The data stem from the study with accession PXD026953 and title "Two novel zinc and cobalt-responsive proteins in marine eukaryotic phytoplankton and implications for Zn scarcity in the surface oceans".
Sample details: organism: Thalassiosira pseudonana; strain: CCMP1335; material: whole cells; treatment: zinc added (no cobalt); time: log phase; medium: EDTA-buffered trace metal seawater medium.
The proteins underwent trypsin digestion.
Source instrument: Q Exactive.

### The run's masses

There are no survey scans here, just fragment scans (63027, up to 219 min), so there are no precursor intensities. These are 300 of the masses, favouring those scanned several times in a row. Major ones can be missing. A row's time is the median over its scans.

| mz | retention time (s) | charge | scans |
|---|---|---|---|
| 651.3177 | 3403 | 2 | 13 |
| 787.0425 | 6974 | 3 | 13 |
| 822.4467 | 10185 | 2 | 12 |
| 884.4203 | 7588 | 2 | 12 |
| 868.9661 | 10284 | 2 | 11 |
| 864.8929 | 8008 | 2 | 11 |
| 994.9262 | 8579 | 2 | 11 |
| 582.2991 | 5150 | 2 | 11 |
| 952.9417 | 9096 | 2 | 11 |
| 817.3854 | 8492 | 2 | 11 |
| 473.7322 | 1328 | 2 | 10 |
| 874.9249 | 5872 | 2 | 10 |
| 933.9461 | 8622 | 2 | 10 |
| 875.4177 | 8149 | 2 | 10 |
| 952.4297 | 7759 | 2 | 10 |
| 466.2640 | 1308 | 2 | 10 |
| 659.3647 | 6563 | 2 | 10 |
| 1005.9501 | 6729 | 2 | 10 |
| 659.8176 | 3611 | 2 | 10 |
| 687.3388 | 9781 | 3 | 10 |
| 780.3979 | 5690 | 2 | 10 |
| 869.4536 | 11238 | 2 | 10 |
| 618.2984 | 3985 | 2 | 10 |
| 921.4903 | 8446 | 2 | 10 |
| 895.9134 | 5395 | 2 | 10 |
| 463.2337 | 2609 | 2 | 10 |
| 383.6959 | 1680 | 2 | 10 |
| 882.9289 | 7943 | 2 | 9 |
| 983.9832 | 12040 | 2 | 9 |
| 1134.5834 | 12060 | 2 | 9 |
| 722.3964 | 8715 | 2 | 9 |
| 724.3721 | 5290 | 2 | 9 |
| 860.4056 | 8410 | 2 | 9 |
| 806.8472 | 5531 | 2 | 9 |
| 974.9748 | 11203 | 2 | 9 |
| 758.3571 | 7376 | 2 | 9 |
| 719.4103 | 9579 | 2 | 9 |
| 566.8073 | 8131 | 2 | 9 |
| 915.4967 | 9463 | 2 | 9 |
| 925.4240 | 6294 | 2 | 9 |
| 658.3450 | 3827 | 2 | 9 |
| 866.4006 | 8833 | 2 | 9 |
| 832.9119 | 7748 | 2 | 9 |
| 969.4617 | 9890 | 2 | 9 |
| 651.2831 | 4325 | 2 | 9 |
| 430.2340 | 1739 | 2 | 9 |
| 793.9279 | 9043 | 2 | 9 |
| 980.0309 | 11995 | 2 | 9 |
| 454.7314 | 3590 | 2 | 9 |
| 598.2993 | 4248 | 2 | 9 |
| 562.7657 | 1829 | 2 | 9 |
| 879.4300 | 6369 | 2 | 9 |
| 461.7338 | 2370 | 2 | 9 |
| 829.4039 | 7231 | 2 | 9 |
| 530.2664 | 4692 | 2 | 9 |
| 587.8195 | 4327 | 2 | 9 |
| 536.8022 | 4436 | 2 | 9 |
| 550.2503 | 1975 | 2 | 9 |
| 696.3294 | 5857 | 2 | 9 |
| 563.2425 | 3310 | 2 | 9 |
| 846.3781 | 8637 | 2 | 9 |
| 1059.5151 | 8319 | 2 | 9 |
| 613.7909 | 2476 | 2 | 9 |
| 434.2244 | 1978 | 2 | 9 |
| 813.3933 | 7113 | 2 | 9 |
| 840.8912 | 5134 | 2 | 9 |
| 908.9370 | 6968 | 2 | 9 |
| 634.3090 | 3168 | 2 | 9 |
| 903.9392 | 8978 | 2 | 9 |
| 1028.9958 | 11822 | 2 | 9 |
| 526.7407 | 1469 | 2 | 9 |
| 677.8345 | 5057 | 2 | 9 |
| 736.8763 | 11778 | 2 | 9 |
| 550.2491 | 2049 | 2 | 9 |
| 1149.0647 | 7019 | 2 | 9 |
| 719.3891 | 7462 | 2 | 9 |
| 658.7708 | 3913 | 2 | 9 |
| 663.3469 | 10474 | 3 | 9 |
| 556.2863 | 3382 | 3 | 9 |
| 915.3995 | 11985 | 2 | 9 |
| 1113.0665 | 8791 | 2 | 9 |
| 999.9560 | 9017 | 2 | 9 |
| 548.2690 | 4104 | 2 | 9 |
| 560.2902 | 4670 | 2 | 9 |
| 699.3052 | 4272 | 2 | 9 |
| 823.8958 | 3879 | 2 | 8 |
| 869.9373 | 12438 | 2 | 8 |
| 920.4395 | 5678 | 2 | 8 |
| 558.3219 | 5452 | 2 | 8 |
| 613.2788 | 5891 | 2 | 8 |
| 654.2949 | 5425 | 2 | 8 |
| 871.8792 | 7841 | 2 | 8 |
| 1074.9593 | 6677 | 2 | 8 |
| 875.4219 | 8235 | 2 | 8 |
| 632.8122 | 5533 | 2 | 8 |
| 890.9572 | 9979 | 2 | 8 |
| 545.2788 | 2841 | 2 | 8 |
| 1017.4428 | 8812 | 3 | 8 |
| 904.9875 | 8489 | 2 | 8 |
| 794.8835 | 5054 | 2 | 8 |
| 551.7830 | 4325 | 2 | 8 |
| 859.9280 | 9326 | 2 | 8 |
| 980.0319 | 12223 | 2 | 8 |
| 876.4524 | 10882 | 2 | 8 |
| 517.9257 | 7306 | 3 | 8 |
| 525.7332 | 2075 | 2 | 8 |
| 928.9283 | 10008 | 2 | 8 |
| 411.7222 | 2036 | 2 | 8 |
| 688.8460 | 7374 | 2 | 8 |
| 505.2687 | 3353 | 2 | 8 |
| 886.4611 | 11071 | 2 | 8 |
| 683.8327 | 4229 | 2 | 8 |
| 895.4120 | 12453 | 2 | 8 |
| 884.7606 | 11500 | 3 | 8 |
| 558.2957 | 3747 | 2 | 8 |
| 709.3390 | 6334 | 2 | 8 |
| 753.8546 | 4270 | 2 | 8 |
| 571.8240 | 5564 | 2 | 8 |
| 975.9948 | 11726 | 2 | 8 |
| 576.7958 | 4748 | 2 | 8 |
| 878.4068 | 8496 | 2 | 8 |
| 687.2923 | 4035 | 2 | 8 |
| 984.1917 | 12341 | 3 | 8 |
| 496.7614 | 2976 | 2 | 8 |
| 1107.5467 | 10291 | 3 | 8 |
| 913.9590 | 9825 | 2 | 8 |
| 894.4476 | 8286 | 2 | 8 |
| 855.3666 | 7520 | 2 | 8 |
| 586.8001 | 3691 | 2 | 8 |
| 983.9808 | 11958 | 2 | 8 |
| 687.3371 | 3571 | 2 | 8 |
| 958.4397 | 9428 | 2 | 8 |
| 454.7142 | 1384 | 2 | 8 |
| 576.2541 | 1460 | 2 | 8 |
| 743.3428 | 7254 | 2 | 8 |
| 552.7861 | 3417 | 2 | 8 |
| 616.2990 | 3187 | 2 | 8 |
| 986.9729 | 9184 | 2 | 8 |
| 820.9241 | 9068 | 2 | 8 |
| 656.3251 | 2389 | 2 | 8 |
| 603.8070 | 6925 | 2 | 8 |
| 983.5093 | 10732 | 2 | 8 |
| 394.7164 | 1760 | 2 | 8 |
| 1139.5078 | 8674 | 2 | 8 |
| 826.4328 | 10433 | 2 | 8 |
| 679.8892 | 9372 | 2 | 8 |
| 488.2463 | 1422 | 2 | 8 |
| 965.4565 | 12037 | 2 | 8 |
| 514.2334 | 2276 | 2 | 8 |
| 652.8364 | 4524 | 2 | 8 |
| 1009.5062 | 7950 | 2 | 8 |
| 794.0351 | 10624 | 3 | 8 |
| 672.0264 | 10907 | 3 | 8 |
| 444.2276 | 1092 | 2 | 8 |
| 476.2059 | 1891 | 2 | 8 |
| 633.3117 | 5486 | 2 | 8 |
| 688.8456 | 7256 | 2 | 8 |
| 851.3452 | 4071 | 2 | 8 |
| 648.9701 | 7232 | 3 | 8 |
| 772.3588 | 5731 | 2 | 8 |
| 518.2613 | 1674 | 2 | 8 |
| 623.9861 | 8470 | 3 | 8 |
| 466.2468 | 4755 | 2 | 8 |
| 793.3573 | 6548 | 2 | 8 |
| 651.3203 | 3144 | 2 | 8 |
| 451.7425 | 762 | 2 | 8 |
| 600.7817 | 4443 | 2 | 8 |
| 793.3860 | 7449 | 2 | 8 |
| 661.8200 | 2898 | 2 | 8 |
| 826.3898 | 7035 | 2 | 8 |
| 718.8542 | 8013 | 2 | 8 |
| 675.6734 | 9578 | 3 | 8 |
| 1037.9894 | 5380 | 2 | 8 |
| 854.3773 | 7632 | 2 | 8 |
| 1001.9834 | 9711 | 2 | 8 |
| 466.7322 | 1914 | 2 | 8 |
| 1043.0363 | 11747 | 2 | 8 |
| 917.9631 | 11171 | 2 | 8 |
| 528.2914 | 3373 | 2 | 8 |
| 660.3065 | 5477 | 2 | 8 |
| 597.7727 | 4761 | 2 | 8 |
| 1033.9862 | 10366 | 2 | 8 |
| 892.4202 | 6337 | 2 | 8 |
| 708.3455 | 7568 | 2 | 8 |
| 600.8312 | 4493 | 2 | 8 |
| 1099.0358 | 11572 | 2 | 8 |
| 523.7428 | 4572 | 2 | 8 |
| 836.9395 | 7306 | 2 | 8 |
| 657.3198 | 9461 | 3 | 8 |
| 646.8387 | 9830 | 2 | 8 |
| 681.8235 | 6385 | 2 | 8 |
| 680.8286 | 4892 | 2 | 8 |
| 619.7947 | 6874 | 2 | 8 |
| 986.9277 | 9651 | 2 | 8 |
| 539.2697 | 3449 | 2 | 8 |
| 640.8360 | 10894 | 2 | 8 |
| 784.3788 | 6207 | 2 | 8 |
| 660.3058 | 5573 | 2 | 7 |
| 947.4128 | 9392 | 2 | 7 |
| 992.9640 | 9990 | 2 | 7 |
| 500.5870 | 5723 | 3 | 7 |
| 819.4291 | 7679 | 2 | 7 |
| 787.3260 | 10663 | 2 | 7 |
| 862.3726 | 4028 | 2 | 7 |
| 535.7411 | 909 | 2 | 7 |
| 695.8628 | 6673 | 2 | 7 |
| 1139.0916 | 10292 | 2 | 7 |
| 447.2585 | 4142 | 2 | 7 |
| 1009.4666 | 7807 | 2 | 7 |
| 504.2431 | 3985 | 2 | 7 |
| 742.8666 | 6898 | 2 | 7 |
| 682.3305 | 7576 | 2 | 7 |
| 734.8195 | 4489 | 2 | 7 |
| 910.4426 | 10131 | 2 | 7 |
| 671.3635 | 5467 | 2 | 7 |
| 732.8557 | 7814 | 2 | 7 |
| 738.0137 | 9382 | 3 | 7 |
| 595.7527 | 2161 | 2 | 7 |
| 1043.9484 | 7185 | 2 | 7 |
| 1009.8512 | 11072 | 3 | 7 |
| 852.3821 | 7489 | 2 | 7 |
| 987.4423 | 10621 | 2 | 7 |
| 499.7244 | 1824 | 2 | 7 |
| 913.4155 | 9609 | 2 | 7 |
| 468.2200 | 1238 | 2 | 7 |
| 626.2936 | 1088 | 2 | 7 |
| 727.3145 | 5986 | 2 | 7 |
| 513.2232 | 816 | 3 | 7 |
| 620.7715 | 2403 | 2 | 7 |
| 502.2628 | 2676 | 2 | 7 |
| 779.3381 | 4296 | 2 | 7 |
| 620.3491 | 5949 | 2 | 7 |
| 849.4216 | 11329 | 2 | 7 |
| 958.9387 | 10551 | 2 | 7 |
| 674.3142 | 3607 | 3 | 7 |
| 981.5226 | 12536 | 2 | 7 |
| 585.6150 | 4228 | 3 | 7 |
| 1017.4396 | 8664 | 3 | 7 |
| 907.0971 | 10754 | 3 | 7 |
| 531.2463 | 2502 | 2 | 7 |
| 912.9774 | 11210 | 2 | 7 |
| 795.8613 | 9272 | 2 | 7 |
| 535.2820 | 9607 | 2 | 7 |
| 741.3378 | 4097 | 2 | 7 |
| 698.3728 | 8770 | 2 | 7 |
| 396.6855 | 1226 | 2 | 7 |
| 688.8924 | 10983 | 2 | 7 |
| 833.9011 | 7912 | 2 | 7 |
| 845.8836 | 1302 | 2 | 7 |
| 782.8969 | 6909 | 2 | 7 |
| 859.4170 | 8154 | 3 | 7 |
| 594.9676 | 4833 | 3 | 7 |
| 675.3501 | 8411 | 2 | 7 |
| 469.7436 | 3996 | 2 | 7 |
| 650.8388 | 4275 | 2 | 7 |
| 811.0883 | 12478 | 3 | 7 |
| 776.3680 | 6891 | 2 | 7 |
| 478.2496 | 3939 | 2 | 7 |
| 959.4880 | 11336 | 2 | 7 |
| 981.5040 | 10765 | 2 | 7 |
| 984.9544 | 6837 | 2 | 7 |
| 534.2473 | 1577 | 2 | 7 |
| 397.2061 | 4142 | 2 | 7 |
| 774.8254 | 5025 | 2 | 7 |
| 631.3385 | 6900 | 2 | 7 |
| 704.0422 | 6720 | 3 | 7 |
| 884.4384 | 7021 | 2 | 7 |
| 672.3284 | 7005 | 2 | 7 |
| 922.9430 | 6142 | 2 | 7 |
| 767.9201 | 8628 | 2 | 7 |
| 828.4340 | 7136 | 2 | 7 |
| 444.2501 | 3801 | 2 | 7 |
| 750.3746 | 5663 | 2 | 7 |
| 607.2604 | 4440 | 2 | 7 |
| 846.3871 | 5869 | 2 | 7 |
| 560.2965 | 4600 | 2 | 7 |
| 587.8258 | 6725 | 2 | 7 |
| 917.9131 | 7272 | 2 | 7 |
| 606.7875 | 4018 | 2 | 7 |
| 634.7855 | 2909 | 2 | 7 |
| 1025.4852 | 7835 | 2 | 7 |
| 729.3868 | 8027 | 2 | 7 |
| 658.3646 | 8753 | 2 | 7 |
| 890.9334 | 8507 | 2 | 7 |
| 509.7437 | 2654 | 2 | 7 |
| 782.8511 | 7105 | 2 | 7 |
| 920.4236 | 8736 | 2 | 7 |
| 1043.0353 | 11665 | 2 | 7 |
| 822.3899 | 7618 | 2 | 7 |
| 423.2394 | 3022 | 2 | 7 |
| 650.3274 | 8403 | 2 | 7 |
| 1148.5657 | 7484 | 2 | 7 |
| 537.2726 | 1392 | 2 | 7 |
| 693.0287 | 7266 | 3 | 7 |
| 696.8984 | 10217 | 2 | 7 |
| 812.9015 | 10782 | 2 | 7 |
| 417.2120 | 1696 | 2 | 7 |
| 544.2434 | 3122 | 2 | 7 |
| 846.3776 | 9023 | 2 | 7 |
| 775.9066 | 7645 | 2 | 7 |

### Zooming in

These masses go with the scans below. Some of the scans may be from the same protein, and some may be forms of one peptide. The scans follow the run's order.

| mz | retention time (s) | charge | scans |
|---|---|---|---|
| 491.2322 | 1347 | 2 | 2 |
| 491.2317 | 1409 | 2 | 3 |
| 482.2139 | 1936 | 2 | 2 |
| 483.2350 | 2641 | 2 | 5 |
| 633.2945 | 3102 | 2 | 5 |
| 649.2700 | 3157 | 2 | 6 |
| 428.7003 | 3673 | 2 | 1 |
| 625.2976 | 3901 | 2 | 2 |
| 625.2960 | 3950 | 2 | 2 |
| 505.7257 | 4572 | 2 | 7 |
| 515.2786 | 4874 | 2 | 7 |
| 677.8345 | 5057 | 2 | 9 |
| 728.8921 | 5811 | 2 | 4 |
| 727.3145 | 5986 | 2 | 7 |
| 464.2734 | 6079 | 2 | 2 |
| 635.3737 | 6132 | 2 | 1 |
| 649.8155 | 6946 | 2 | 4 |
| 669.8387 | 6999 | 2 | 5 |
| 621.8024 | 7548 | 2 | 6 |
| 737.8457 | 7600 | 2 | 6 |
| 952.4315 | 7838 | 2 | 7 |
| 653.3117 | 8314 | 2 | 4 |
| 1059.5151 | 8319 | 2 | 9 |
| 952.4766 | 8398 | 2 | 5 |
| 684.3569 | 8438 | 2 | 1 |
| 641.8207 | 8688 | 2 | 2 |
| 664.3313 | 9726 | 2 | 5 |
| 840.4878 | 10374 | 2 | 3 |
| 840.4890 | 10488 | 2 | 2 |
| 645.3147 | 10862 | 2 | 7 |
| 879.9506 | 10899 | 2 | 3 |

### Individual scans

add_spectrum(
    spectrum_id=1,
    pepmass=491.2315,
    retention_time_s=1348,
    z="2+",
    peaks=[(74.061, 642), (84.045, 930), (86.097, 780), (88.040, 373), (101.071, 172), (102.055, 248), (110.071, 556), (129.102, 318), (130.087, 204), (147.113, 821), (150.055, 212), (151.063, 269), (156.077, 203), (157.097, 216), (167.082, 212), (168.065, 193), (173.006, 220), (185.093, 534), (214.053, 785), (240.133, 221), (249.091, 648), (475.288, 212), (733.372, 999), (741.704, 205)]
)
Annotation: 733.372 = y6; 84.045 = immonium E-H2O; 147.113 = y1; 86.097 = immonium L/I; 249.091 = b2; 74.061 = a1; 185.093 = b2-CH4SO; 129.102 = y1-H2O; 102.055 = immonium E; 475.288 = y4; 130.087 = y1-NH3; 101.071 = immonium Q
Top hit: TM[Oxidation]EESLQK
Confidence in the match: 90%

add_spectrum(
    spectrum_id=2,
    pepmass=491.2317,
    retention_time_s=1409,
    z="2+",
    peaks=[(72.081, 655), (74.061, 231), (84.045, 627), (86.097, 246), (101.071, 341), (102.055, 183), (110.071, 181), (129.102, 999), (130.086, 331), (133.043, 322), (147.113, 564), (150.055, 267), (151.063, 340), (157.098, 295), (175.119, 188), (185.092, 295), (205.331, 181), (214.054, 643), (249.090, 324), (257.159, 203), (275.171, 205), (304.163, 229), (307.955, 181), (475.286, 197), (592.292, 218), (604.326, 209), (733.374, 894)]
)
Same precursor as scan 1. Recurring here: scan 1's b2, y1, y4 and y6.
Annotation: 129.102 = y1-H2O; 733.374 = y6; 84.045 = immonium E-H2O; 147.113 = y1; 101.071 = immonium Q; 130.086 = y1-NH3; 249.090 = b2; 185.092 = b2-CH4SO; 86.097 = immonium L/I; 74.061 = a1; 604.326 = y5; 275.171 = y2; 257.159 = y2-H2O; 475.286 = y4; 102.055 = immonium E
Top hit: TM[Oxidation]EESLQK
Confidence in the match: 99%

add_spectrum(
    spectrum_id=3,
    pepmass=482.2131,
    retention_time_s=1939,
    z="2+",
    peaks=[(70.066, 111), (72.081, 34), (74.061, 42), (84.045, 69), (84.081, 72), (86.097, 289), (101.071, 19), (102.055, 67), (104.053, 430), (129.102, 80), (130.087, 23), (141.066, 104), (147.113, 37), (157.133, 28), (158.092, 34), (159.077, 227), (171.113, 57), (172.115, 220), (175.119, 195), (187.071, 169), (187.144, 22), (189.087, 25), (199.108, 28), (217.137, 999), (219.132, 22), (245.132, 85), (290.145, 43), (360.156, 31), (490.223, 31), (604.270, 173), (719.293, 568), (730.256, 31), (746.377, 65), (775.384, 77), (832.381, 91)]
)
Annotation: 217.137 = a2; 719.293 = y6; 104.053 = immonium M; 86.097 = immonium L/I; 175.119 = y1; 604.270 = y5; 832.381 = y7; 245.132 = b2; 84.045 = immonium E-H2O; 102.055 = immonium E; 290.145 = y2; 158.092 = y1-NH3; 490.223 = y4; 360.156 = b3
Top hit: MIDNAEDR
Confidence in the match: 99%

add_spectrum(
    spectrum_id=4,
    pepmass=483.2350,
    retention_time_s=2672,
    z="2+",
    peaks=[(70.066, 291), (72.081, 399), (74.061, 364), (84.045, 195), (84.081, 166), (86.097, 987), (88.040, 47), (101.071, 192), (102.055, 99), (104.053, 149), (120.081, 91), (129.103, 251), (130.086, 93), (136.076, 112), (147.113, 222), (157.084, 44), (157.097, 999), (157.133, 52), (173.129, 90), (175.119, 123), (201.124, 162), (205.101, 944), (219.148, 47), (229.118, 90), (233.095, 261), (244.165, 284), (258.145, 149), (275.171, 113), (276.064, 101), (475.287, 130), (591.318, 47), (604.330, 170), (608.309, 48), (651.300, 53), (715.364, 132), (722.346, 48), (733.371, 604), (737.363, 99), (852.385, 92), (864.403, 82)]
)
Compared with scan 1, this peptide measures about 15.99 Da lighter. The peaks in common include that scan's y1, y4 and y6. Shifted by that mass: that scan's b2 to 233.095.
Annotation: 86.097 = immonium L/I; 205.101 = a2; 733.371 = y6; 74.061 = a1; 233.095 = b2; 129.103 = y1-H2O; 147.113 = y1; 84.045 = immonium E-H2O; 101.071 = immonium Q; 604.330 = y5; 84.081 = immonium K-NH3; 201.124 = int(SL); 258.145 = y2-NH3; 104.053 = immonium M; 715.364 = y6-H2O; 475.287 = y4; 275.171 = y2; 102.055 = immonium E; 130.086 = y1-NH3; 173.129 = int(SL-CO)
Top hit: TMEESLQK
Confidence in the match: 99%

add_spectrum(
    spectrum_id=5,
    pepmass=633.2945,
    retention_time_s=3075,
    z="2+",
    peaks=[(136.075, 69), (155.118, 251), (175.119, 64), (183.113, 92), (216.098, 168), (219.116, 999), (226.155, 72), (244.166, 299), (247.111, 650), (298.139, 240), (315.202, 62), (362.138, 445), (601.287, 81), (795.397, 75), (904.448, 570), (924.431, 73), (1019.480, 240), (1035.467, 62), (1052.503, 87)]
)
Annotation: 219.116 = a2; 247.111 = b2; 904.448 = y9; 362.138 = b3; 244.166 = y2; 298.139 = b3-CH4SO; 1019.480 = y10; 183.113 = b2-CH4SO; 226.155 = y2-H2O; 136.075 = immonium Y; 315.202 = y3
Top hit: M[Oxidation]VDPSNAGYAPK
Confidence in the match: 90%

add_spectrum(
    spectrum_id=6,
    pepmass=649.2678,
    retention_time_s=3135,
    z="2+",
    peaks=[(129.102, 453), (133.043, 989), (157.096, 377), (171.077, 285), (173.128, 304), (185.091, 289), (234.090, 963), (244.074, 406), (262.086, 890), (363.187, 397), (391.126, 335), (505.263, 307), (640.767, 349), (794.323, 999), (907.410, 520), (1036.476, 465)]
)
Annotation: 794.323 = y7; 133.043 = a1; 234.090 = a2; 262.086 = b2; 907.410 = y8; 1036.476 = y9; 129.102 = y1-H2O; 244.074 = b2-H2O; 363.187 = y3; 640.767 = parent-NH3(2+); 391.126 = b3; 505.263 = y5
Top hit: C[Carbamidomethyl]TELC[Carbamidomethyl]EAASEK
Confidence in the match: 90%

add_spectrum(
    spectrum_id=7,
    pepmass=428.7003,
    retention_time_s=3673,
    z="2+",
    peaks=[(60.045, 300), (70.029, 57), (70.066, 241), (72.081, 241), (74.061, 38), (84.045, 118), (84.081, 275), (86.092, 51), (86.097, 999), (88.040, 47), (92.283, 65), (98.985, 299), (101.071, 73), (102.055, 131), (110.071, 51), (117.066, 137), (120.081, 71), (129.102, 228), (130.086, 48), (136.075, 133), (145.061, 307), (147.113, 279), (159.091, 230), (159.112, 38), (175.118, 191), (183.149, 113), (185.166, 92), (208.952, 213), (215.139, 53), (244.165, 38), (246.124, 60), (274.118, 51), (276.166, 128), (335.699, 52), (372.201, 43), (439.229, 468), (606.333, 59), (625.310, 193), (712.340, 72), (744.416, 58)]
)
Annotation: 439.229 = y3; 145.061 = b2; 60.045 = a1; 159.091 = immonium W; 625.310 = y4; 175.118 = y1; 117.066 = a2; 136.075 = immonium Y; 276.166 = y2; 712.340 = y5; 74.061 = immonium T
Top hit: SGSWYTR
Confidence in the match: 99%

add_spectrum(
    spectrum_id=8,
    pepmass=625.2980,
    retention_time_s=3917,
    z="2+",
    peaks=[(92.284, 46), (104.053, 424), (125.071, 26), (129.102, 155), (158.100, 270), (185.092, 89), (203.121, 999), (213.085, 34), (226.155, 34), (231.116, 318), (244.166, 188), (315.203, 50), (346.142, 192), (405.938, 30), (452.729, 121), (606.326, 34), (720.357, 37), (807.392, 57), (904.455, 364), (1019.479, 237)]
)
Relative to scan 5, the neutral mass is about 15.99 Da lighter. Recurring here: scan 5's y2, y3, y9 and y10. Moved by the same mass: that scan's b2 to 231.116, b3 to 346.142.
Annotation: 203.121 = a2; 104.053 = immonium M; 904.455 = y9; 231.116 = b2; 1019.479 = y10; 346.142 = b3; 244.166 = y2; 129.102 = y1-H2O; 452.729 = y9(2+); 185.092 = int(PS); 807.392 = y8; 315.203 = y3; 720.357 = y7; 213.085 = int(DP); 606.326 = y6; 226.155 = y2-H2O
Top hit: MVDPSNAGYAPK
Confidence in the match: 99%

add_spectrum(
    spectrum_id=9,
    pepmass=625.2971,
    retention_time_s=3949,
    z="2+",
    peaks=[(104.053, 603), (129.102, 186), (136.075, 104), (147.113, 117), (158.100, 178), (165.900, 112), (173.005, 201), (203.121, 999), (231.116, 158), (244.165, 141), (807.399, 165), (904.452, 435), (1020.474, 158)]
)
Same precursor as scan 8. The peaks in common include scan 8's b2, y2, y8 and y9.
Annotation: 203.121 = a2; 104.053 = immonium M; 904.452 = y9; 129.102 = y1-H2O; 807.399 = y8; 231.116 = b2; 244.165 = y2; 147.113 = y1; 136.075 = immonium Y
Top hit: MVDPSNAGYAPK
Confidence in the match: 90%

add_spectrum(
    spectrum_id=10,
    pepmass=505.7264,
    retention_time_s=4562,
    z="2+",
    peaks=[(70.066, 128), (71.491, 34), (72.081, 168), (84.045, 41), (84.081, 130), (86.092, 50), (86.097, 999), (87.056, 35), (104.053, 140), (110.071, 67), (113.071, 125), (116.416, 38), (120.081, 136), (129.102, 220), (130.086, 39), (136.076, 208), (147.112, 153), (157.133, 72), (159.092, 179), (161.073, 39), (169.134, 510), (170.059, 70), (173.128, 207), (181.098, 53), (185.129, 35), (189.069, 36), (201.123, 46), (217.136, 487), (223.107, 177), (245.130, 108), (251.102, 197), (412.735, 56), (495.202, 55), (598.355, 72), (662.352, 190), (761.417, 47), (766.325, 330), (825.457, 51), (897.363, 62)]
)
Annotation: 86.097 = immonium L/I; 217.136 = a2; 766.325 = y7; 129.102 = y1-H2O; 72.081 = immonium V; 147.112 = y1; 104.053 = immonium M; 84.081 = immonium K-NH3; 245.130 = b2; 897.363 = y8; 495.202 = y4; 130.086 = y1-NH3; 161.073 = int(MG-CO); 189.069 = int(MG)
Top hit: IMGVDC[Carbamidomethyl]GMK
Confidence in the match: 95%

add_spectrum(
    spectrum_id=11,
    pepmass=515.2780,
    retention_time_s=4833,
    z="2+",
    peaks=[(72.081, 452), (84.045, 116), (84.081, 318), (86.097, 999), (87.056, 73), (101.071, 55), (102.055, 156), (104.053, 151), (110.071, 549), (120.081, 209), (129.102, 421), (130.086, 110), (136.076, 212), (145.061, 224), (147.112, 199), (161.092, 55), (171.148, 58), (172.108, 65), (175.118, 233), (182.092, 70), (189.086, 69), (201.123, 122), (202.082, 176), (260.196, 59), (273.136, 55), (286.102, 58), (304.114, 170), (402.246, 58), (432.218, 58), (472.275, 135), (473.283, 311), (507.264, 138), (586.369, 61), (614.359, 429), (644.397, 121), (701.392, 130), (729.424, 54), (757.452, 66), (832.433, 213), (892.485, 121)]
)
Annotation: 86.097 = immonium L/I; 72.081 = immonium V; 129.102 = y1-H2O; 84.081 = immonium K-NH3; 145.061 = b2; 147.112 = y1; 202.082 = b3; 472.275 = y4; 130.086 = y1-NH3; 757.452 = y7; 260.196 = y2
Top hit: SGGASVVPDLK
Confidence in the match: 90%

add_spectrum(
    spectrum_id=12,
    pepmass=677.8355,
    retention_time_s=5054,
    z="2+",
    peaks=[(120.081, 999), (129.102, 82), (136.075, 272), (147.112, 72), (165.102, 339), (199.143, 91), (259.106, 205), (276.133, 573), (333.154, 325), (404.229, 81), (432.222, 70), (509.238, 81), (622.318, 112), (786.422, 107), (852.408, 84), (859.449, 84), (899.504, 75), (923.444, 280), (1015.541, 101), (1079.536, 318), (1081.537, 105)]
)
Annotation: 120.081 = immonium F; 276.133 = b2; 333.154 = b3; 1079.536 = y11; 923.444 = y9; 259.106 = b2-NH3; 622.318 = y6; 1015.541 = y11-CH4SO; 852.408 = y8; 859.449 = y9-CH4SO; 129.102 = y1-H2O; 509.238 = y5; 404.229 = a4; 147.112 = y1; 432.222 = b4
Top hit: FQGVATEIGSAM[Oxidation]K
Confidence in the match: 99%

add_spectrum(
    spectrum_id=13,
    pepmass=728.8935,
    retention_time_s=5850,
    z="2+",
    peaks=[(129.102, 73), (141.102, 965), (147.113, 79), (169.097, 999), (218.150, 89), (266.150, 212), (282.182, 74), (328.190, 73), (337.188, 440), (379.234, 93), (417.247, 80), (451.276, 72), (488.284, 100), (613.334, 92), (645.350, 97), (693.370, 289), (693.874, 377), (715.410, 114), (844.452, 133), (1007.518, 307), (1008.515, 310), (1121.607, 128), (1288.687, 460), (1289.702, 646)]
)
Annotation: 169.097 = b2; 141.102 = a2; 1289.702 = y14 13C; 1288.687 = y14; 337.188 = b4; 693.874 = y15(2+) 13C; 1008.515 = y11 13C; 1007.518 = y11; 693.370 = y15(2+); 266.150 = b3; 844.452 = y10; 715.410 = y9; 488.284 = y6; 379.234 = int(PPAI); 613.334 = b6; 218.150 = y2; 417.247 = y5; 147.113 = y1; 282.182 = int(PAI); 129.102 = y1-H2O
Top hit: APPAIYEGAVAAGAAK
Confidence in the match: 98%

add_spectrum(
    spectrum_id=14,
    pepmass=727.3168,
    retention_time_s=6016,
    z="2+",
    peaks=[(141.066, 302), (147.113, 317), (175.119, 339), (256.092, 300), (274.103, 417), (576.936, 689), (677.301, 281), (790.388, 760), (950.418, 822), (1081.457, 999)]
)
Annotation: 1081.457 = y8; 950.418 = y7; 790.388 = y6; 274.103 = b3; 175.119 = y1; 141.066 = b2-H2O; 256.092 = b3-H2O; 677.301 = y5
Top hit: GTDVMC[Carbamidomethyl]IEC[Carbamidomethyl]NVR
Confidence in the match: 99%

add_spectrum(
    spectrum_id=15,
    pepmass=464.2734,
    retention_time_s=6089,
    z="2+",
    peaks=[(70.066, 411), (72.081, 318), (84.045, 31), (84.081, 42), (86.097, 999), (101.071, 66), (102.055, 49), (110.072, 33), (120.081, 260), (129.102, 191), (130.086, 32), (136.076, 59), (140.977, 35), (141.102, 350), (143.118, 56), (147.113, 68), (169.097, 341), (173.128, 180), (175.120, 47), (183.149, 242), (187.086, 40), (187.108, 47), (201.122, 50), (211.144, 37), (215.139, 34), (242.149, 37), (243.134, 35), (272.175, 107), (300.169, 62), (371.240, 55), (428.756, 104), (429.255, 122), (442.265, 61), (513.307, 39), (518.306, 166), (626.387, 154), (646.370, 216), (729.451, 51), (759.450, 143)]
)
Annotation: 86.097 = immonium L/I; 70.066 = immonium P; 141.102 = a2; 169.097 = b2; 72.081 = immonium V; 120.081 = immonium F; 183.149 = int(PI-CO); 646.370 = y5; 518.306 = y4; 759.450 = y6; 428.756 = y7(2+); 101.071 = immonium Q; 371.240 = y3; 175.120 = y1; 242.149 = int(IQ); 211.144 = int(PI); 84.045 = immonium Q-NH3
Top hit: APIQFPVR
Confidence in the match: 99%

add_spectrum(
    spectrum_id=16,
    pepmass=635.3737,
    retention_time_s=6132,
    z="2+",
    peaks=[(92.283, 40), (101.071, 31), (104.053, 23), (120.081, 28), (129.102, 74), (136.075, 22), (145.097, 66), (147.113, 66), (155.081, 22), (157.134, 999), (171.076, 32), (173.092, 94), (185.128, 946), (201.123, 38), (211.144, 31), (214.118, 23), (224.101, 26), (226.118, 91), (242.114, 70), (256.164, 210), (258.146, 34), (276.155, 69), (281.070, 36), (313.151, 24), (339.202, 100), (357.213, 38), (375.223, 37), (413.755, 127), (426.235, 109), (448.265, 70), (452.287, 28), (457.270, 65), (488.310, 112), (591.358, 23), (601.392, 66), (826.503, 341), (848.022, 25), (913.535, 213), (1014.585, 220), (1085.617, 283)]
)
Annotation: 157.134 = a2; 185.128 = b2; 826.503 = y7; 1085.617 = y10; 1014.585 = y9; 913.535 = y8; 256.164 = b3; 413.755 = y7(2+); 488.310 = y4; 426.235 = b5-H2O; 339.202 = b4-H2O; 173.092 = int(AT); 226.118 = int(PQ); 129.102 = y1-H2O; 448.265 = y8-H2O(2+); 276.155 = y2; 147.113 = y1; 145.097 = int(AT-CO); 601.392 = y5; 457.270 = y8(2+); 357.213 = b4; 375.223 = y3; 258.146 = y2-H2O; 101.071 = immonium Q; 452.287 = int(PQIL); 313.151 = int(SPQ); 155.081 = int(AT-H2O)
Top hit: ALATSPQILVEK
Confidence in the match: 99%

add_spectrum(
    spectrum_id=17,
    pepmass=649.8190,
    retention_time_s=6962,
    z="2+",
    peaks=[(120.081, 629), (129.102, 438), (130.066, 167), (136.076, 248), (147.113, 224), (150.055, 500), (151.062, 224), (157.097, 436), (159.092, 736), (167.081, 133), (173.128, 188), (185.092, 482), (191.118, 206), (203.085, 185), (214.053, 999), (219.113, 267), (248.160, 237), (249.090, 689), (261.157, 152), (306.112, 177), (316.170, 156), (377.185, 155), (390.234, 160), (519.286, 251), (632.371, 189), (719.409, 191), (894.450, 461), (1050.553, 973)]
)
Annotation: 1050.553 = y10; 249.090 = b2; 120.081 = immonium F; 185.092 = b2-CH4SO; 894.450 = y8; 129.102 = y1-H2O; 157.097 = int(GV); 248.160 = y2; 147.113 = y1; 306.112 = b3; 390.234 = y4
Top hit: TM[Oxidation]GVDFIEAATK
Confidence in the match: 99%

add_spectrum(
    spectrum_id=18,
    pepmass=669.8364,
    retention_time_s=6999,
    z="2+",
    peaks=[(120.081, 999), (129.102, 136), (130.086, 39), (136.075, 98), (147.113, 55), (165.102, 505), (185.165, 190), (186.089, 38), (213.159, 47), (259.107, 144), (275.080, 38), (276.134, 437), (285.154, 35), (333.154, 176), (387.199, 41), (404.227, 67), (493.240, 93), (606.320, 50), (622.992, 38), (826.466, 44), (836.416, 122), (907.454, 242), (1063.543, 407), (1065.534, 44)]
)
Compared with scan 12, this peptide measures about 16.00 Da lighter. Recurring here: that scan's b2, b3 and y1. Shifted by that mass: that scan's y5 to 493.240, y6 to 606.320, y8 to 836.416, y9 to 907.454, y11 to 1063.543.
Annotation: 120.081 = immonium F; 276.134 = b2; 1063.543 = y11; 907.454 = y9; 333.154 = b3; 259.107 = b2-NH3; 129.102 = y1-H2O; 836.416 = y8; 493.240 = y5; 147.113 = y1; 606.320 = y6; 130.086 = y1-NH3; 186.089 = int(QG); 285.154 = int(QGV)
Top hit: FQGVATEIGSAMK
Confidence in the match: 99%

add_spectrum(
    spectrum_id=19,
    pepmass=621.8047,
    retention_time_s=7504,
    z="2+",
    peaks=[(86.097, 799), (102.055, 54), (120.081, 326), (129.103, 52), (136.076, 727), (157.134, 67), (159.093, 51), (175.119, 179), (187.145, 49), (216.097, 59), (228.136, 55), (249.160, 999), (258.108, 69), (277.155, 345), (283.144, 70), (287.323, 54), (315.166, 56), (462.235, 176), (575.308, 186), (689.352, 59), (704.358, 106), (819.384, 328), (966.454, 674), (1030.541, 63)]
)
Annotation: 249.160 = a2; 86.097 = immonium L/I; 136.076 = immonium Y; 966.454 = y8; 277.155 = b2; 819.384 = y7; 120.081 = immonium F; 175.119 = y1; 462.235 = y4; 704.358 = y6; 102.055 = immonium E
Top hit: LYFDELSAER
Confidence in the match: 99%

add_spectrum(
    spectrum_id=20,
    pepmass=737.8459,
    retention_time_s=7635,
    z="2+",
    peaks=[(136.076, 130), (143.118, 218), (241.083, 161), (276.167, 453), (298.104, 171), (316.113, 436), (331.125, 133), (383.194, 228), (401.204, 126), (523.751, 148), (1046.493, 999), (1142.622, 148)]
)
Annotation: 1046.493 = y9; 276.167 = y2; 316.113 = b3; 298.104 = b3-H2O; 241.083 = b2-H2O; 523.751 = y9(2+)
Top hit: EEGIPGLC[Carbamidomethyl]DIDTR
Confidence in the match: 90%

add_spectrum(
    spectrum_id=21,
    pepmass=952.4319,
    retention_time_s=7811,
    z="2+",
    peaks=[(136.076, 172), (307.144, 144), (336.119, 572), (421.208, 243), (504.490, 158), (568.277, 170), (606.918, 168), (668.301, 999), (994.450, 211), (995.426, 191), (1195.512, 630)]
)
Annotation: 668.301 = y5; 1195.512 = y11; 336.119 = b3; 994.450 = y9; 136.076 = immonium Y; 307.144 = y2
Top hit: YDGIFLSNGPGDPTYC[Carbamidomethyl]K
Confidence in the match: 90%

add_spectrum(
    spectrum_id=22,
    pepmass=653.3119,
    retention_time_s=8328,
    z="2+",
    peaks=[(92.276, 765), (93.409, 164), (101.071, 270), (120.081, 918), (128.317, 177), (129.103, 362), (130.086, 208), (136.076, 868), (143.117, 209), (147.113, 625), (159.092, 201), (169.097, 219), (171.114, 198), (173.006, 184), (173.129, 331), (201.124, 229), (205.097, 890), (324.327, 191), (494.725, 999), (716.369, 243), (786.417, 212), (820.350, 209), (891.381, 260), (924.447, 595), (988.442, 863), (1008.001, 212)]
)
Annotation: 494.725 = y8(2+); 120.081 = immonium F; 205.097 = b2; 136.076 = immonium Y; 988.442 = y8; 147.113 = y1; 924.447 = y8-CH4SO; 129.103 = y1-H2O; 169.097 = int(PA); 820.350 = y6; 143.117 = int(GL-CO); 130.086 = y1-NH3; 171.114 = int(GL)
Top hit: FGLPAM[Oxidation]FESYK
Confidence in the match: 99%

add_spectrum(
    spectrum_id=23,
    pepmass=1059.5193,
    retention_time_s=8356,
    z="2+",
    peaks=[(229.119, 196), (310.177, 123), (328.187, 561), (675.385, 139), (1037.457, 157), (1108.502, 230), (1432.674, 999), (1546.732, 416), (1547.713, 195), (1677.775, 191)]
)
Annotation: 1432.674 = y13; 328.187 = b3; 1546.732 = y14; 1108.502 = y10; 229.119 = b2; 1677.775 = y15; 1037.457 = y9; 310.177 = b3-H2O
Top hit: EVVLMNPNIASVQTNMDDK
Confidence in the match: 90%

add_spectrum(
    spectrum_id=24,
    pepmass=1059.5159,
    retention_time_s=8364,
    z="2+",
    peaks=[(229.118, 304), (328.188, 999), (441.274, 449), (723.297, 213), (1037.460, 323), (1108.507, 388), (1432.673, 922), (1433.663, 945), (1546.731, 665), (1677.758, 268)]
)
The same precursor as scan 23 and at about the same time. The peaks in common include that scan's b2, b3, y9, y10, y13, y14 and y15.
Annotation: 328.188 = b3; 1432.673 = y13; 1546.731 = y14; 441.274 = b4; 1108.507 = y10; 1037.460 = y9; 229.118 = b2; 1677.758 = y15; 723.297 = y6
Top hit: EVVLMNPNIASVQTNMDDK
Confidence in the match: 90%

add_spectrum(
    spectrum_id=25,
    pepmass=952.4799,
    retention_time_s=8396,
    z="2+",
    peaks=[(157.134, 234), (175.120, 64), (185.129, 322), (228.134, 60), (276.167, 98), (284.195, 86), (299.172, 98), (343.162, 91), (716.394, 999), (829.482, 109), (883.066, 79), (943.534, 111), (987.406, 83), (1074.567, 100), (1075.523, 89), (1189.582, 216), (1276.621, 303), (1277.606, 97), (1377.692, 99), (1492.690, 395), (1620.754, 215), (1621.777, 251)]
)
Annotation: 716.394 = y6; 1492.690 = y13; 185.129 = b2; 1276.621 = y11; 157.134 = a2; 1189.582 = y10; 1620.754 = y15; 943.534 = y8; 829.482 = y7; 1074.567 = y9; 1377.692 = y12; 276.167 = y2; 343.162 = int(VGAD); 284.195 = b3; 175.120 = y1; 228.134 = int(NL)
Top hit: AIVGADTSDMNLPTLETR
Confidence in the match: 90%

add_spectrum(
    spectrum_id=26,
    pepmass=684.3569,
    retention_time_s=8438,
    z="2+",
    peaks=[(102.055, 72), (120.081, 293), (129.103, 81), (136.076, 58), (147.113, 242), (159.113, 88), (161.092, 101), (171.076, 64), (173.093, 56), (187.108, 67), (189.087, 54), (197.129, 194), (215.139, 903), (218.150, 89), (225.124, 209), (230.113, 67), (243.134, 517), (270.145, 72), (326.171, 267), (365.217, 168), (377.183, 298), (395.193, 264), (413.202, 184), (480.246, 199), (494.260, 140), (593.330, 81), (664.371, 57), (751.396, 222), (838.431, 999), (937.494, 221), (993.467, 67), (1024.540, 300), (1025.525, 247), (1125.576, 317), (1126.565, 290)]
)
Annotation: 838.431 = y8; 215.139 = a2; 243.134 = b2; 1125.576 = y11; 1024.540 = y10; 120.081 = immonium F; 326.171 = b3-H2O; 147.113 = y1; 751.396 = y7; 937.494 = y9; 225.124 = b2-H2O; 480.246 = y4; 413.202 = b4-H2O; 365.217 = y3; 161.092 = int(TS-CO); 218.150 = y2; 159.113 = int(SV-CO); 129.103 = y1-H2O; 593.330 = y5; 102.055 = a1; 187.108 = int(SV); 171.076 = int(TS-H2O); 664.371 = y6; 189.087 = int(TS)
Top hit: ELTSVSSALDFAK
Confidence in the match: 99%

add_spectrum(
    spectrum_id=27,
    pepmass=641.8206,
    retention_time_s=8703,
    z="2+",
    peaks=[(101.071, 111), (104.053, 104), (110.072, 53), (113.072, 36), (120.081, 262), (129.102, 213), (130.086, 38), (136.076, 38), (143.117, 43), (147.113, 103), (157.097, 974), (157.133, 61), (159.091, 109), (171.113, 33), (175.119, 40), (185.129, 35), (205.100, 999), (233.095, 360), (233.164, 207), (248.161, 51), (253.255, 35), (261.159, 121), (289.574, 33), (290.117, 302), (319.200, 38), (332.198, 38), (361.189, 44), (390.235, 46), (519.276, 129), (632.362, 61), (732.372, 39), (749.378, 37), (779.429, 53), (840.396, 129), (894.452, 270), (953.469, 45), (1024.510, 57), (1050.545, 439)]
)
Against scan 17, this peptide measures about 16.00 Da lighter. Recurring here: that scan's y1, y2, y4, y8 and y10. Shifted by that mass: that scan's b2 to 233.095, b3 to 290.117.
Annotation: 205.100 = a2; 157.097 = int(GV); 1050.545 = y10; 233.095 = b2; 290.117 = b3; 894.452 = y8; 120.081 = immonium F; 129.102 = y1-H2O; 233.164 = int(FI-CO); 519.276 = y5; 261.159 = int(FI); 104.053 = immonium M; 147.113 = y1; 632.362 = y6; 779.429 = y7; 248.161 = y2; 390.235 = y4; 319.200 = y3; 130.086 = y1-NH3
Top hit: TMGVDFIEAATK
Confidence in the match: 99%

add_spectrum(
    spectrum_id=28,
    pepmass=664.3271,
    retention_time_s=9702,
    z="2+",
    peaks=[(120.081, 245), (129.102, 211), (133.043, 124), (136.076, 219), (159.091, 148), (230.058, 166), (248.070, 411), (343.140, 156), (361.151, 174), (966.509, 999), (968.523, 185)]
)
Annotation: 966.509 = y8; 248.070 = b2; 120.081 = immonium F; 361.151 = b3; 230.058 = b2-H2O; 343.140 = b3-H2O; 133.043 = a1
Top hit: C[Carbamidomethyl]SLPFETAFVR with an M+1 precursor
Confidence in the match: 60%

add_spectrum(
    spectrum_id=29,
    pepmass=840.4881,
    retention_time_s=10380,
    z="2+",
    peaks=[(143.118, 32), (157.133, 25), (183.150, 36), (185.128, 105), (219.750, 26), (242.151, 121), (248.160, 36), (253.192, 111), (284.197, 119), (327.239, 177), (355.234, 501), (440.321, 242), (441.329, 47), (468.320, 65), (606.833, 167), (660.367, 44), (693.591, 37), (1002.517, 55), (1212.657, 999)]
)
Annotation: 1212.657 = y11; 355.234 = b4; 440.321 = a5; 327.239 = a4; 606.833 = y11(2+); 242.151 = int(ALG); 284.197 = int(LGI); 185.128 = b2; 468.320 = b5; 1002.517 = y9; 660.367 = y6; 248.160 = y2; 157.133 = a2
Top hit: LALGIPLNEVQNAVTK
Confidence in the match: 90%

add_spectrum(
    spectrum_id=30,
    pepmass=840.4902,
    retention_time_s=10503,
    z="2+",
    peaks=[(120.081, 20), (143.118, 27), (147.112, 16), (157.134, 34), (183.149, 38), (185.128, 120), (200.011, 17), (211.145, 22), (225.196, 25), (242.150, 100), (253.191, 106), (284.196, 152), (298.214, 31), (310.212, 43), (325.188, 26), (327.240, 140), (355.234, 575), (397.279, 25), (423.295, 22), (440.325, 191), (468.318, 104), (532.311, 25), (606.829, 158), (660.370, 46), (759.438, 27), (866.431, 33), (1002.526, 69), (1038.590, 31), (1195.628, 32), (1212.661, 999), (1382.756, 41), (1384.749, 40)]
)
The same precursor as scan 29, but 2 min later. Shared peaks include scan 29's b2, b4, b5, y6, y9, y11 and y11(2+).
Annotation: 1212.661 = y11; 355.234 = b4; 440.325 = a5; 606.829 = y11(2+); 284.196 = int(LGI); 327.240 = a4; 185.128 = b2; 468.318 = b5; 242.150 = int(ALG); 1002.526 = y9; 660.370 = y6; 1382.756 = y13; 183.149 = int(IP-CO); 157.134 = a2; 1195.628 = y11-NH3; 298.214 = b3; 759.438 = y7; 325.188 = int(PLN); 532.311 = y5; 211.145 = int(IP); 147.112 = y1
Top hit: LALGIPLNEVQNAVTK
Confidence in the match: 99%

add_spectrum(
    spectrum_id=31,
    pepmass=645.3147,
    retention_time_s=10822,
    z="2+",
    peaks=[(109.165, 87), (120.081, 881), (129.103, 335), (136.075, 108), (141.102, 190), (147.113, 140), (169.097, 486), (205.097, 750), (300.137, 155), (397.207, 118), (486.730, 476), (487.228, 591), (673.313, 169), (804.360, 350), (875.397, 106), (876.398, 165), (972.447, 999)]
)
Against scan 22, this peptide measures about 15.99 Da lighter. The peaks in common include that scan's b2 and y1. Moved by the same mass, divided by the ion's charge: scan 22's y6 to 804.360, y8 to 972.447, y8(2+) to 486.730.
Annotation: 972.447 = y8; 120.081 = immonium F; 205.097 = b2; 169.097 = int(PA); 486.730 = y8(2+); 804.360 = y6; 129.103 = y1-H2O; 141.102 = int(PA-CO); 673.313 = y5; 300.137 = int(PAM); 147.113 = y1; 397.207 = y3; 136.075 = immonium Y; 875.397 = y7
Top hit: FGLPAMFESYK
Confidence in the match: 99%

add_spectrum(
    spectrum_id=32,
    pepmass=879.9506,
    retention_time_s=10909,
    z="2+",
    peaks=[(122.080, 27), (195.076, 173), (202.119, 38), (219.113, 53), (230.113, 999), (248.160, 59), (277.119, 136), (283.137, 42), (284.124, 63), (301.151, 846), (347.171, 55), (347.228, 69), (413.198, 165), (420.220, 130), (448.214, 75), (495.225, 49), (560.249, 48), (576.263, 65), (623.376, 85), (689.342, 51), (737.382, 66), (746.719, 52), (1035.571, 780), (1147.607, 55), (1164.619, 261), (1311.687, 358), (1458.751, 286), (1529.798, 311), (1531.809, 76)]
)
Annotation: 230.113 = b2; 301.151 = b3; 1035.571 = y9; 1311.687 = y11; 1529.798 = y13; 1458.751 = y12; 1164.619 = y10; 277.119 = int(FE); 623.376 = y5; 448.214 = b4; 347.228 = y3; 576.263 = int(PSLDY); 284.124 = b3-NH3; 248.160 = y2; 347.171 = int(QAF); 219.113 = int(AF); 495.225 = int(AFFE); 283.137 = b3-H2O; 202.119 = a2
Top hit: TQAFFEPSLDYIVTK
Confidence in the match: 99%

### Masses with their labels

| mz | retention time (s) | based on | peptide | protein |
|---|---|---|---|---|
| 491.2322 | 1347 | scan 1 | TM[Oxidation]EESLQK | Carbamoyl phosphate synthase arginine-specific large chain (B8BZG0) |
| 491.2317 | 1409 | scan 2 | TM[Oxidation]EESLQK | Carbamoyl phosphate synthase arginine-specific large chain (B8BZG0) |
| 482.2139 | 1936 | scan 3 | MIDNAEDR | Carbamoyl phosphate synthase arginine-specific large chain (B8BZG0) |
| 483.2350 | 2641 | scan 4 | TMEESLQK | Carbamoyl phosphate synthase arginine-specific large chain (B8BZG0) |
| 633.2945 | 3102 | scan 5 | M[Oxidation]VDPSNAGYAPK | Carbamoyl phosphate synthase arginine-specific large chain (B8BZG0) |
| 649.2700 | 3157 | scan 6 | C[Carbamidomethyl]TELC[Carbamidomethyl]EAASEK | MCT1 |
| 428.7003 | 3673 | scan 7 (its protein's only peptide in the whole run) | SGSWYTR | Uncharacterized protein (B8C680) (rests on one peptide) |
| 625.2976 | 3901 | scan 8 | MVDPSNAGYAPK | Carbamoyl phosphate synthase arginine-specific large chain (B8BZG0) |
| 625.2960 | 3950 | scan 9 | MVDPSNAGYAPK | Carbamoyl phosphate synthase arginine-specific large chain (B8BZG0) |
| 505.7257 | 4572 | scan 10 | IMGVDC[Carbamidomethyl]GMK | Carbamoyl phosphate synthase arginine-specific large chain (B8BZG0) |
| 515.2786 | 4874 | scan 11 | SGGASVVPDLK | Formate/nitrite transporter family member (B8BXN4) |
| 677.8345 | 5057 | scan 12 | FQGVATEIGSAM[Oxidation]K | Carbamoyl phosphate synthase arginine-specific large chain (B8BZG0) |
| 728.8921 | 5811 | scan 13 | APPAIYEGAVAAGAAK | Formate/nitrite transporter family member (B8BXN4) |
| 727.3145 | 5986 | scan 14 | GTDVMC[Carbamidomethyl]IEC[Carbamidomethyl]NVR | Carbamoyl phosphate synthase arginine-specific large chain (B8BZG0) |
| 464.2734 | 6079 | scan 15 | APIQFPVR | Carbamoyl phosphate synthase arginine-specific large chain (B8BZG0) |
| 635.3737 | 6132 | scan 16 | ALATSPQILVEK | Carbamoyl phosphate synthase arginine-specific large chain (B8BZG0) |
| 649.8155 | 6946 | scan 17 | TM[Oxidation]GVDFIEAATK | Carbamoyl phosphate synthase arginine-specific large chain (B8BZG0) |
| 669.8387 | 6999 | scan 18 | FQGVATEIGSAMK | Carbamoyl phosphate synthase arginine-specific large chain (B8BZG0) |
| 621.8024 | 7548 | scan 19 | LYFDELSAER | Carbamoyl phosphate synthase arginine-specific large chain (B8BZG0) |
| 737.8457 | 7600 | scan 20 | EEGIPGLC[Carbamidomethyl]DIDTR | Carbamoyl phosphate synthase arginine-specific large chain (B8BZG0) |
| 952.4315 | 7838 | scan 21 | YDGIFLSNGPGDPTYC[Carbamidomethyl]K | Carbamoyl phosphate synthase arginine-specific large chain (B8BZG0) |
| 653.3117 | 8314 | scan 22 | FGLPAM[Oxidation]FESYK | Carbamoyl phosphate synthase arginine-specific large chain (B8BZG0) |
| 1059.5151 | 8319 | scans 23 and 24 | EVVLMNPNIASVQTNMDDK | Carbamoyl phosphate synthase arginine-specific large chain (B8BZG0) |
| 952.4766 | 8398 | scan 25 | AIVGADTSDMNLPTLETR | Carbamoyl phosphate synthase arginine-specific large chain (B8BZG0) |
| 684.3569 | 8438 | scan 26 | ELTSVSSALDFAK | Carbamoyl phosphate synthase arginine-specific large chain (B8BZG0) |
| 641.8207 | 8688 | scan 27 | TMGVDFIEAATK | Carbamoyl phosphate synthase arginine-specific large chain (B8BZG0) |
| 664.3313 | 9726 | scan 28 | C[Carbamidomethyl]SLPFETAFVR with an M+1 precursor (uncertain) | Formate/nitrite transporter family member (B8BXN4), if the peptide is right |
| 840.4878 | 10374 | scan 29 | LALGIPLNEVQNAVTK | Carbamoyl phosphate synthase arginine-specific large chain (B8BZG0) |
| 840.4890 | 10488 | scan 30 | LALGIPLNEVQNAVTK | Carbamoyl phosphate synthase arginine-specific large chain (B8BZG0) |
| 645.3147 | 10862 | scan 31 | FGLPAMFESYK | Carbamoyl phosphate synthase arginine-specific large chain (B8BZG0) |
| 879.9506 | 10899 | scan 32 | TQAFFEPSLDYIVTK | Carbamoyl phosphate synthase arginine-specific large chain (B8BZG0) |

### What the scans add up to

- Scans 1, 2, 3, 4, 5, 8, 9, 10, 12, 14, 15, 16, 17, 18, 19, 20, 21, 22, 23, 24, 25, 26, 27, 29, 30, 31 and 32: 18 peptides of Carbamoyl phosphate synthase arginine-specific large chain (THAPSDRAFT_40323, B8BZG0, Thalassiosira pseudonana). These scans cover residues 85-95, 125-137, 193-201, 231-247, 381-388, 433-451, 591-602, 719-734, 736-750, 759-771, 782-789, 793-804, 1004-1013, 1056-1063, 1082-1094, 1222-1233 and 1244-1273 of its 1485 residues.
- Scans 11 and 13: 2 peptides of Formate/nitrite transporter family member (THAPSDRAFT_3393, B8BXN4, Thalassiosira pseudonana). These scans cover residues 2-28 of its 271 residues. Scan 28 may belong here too.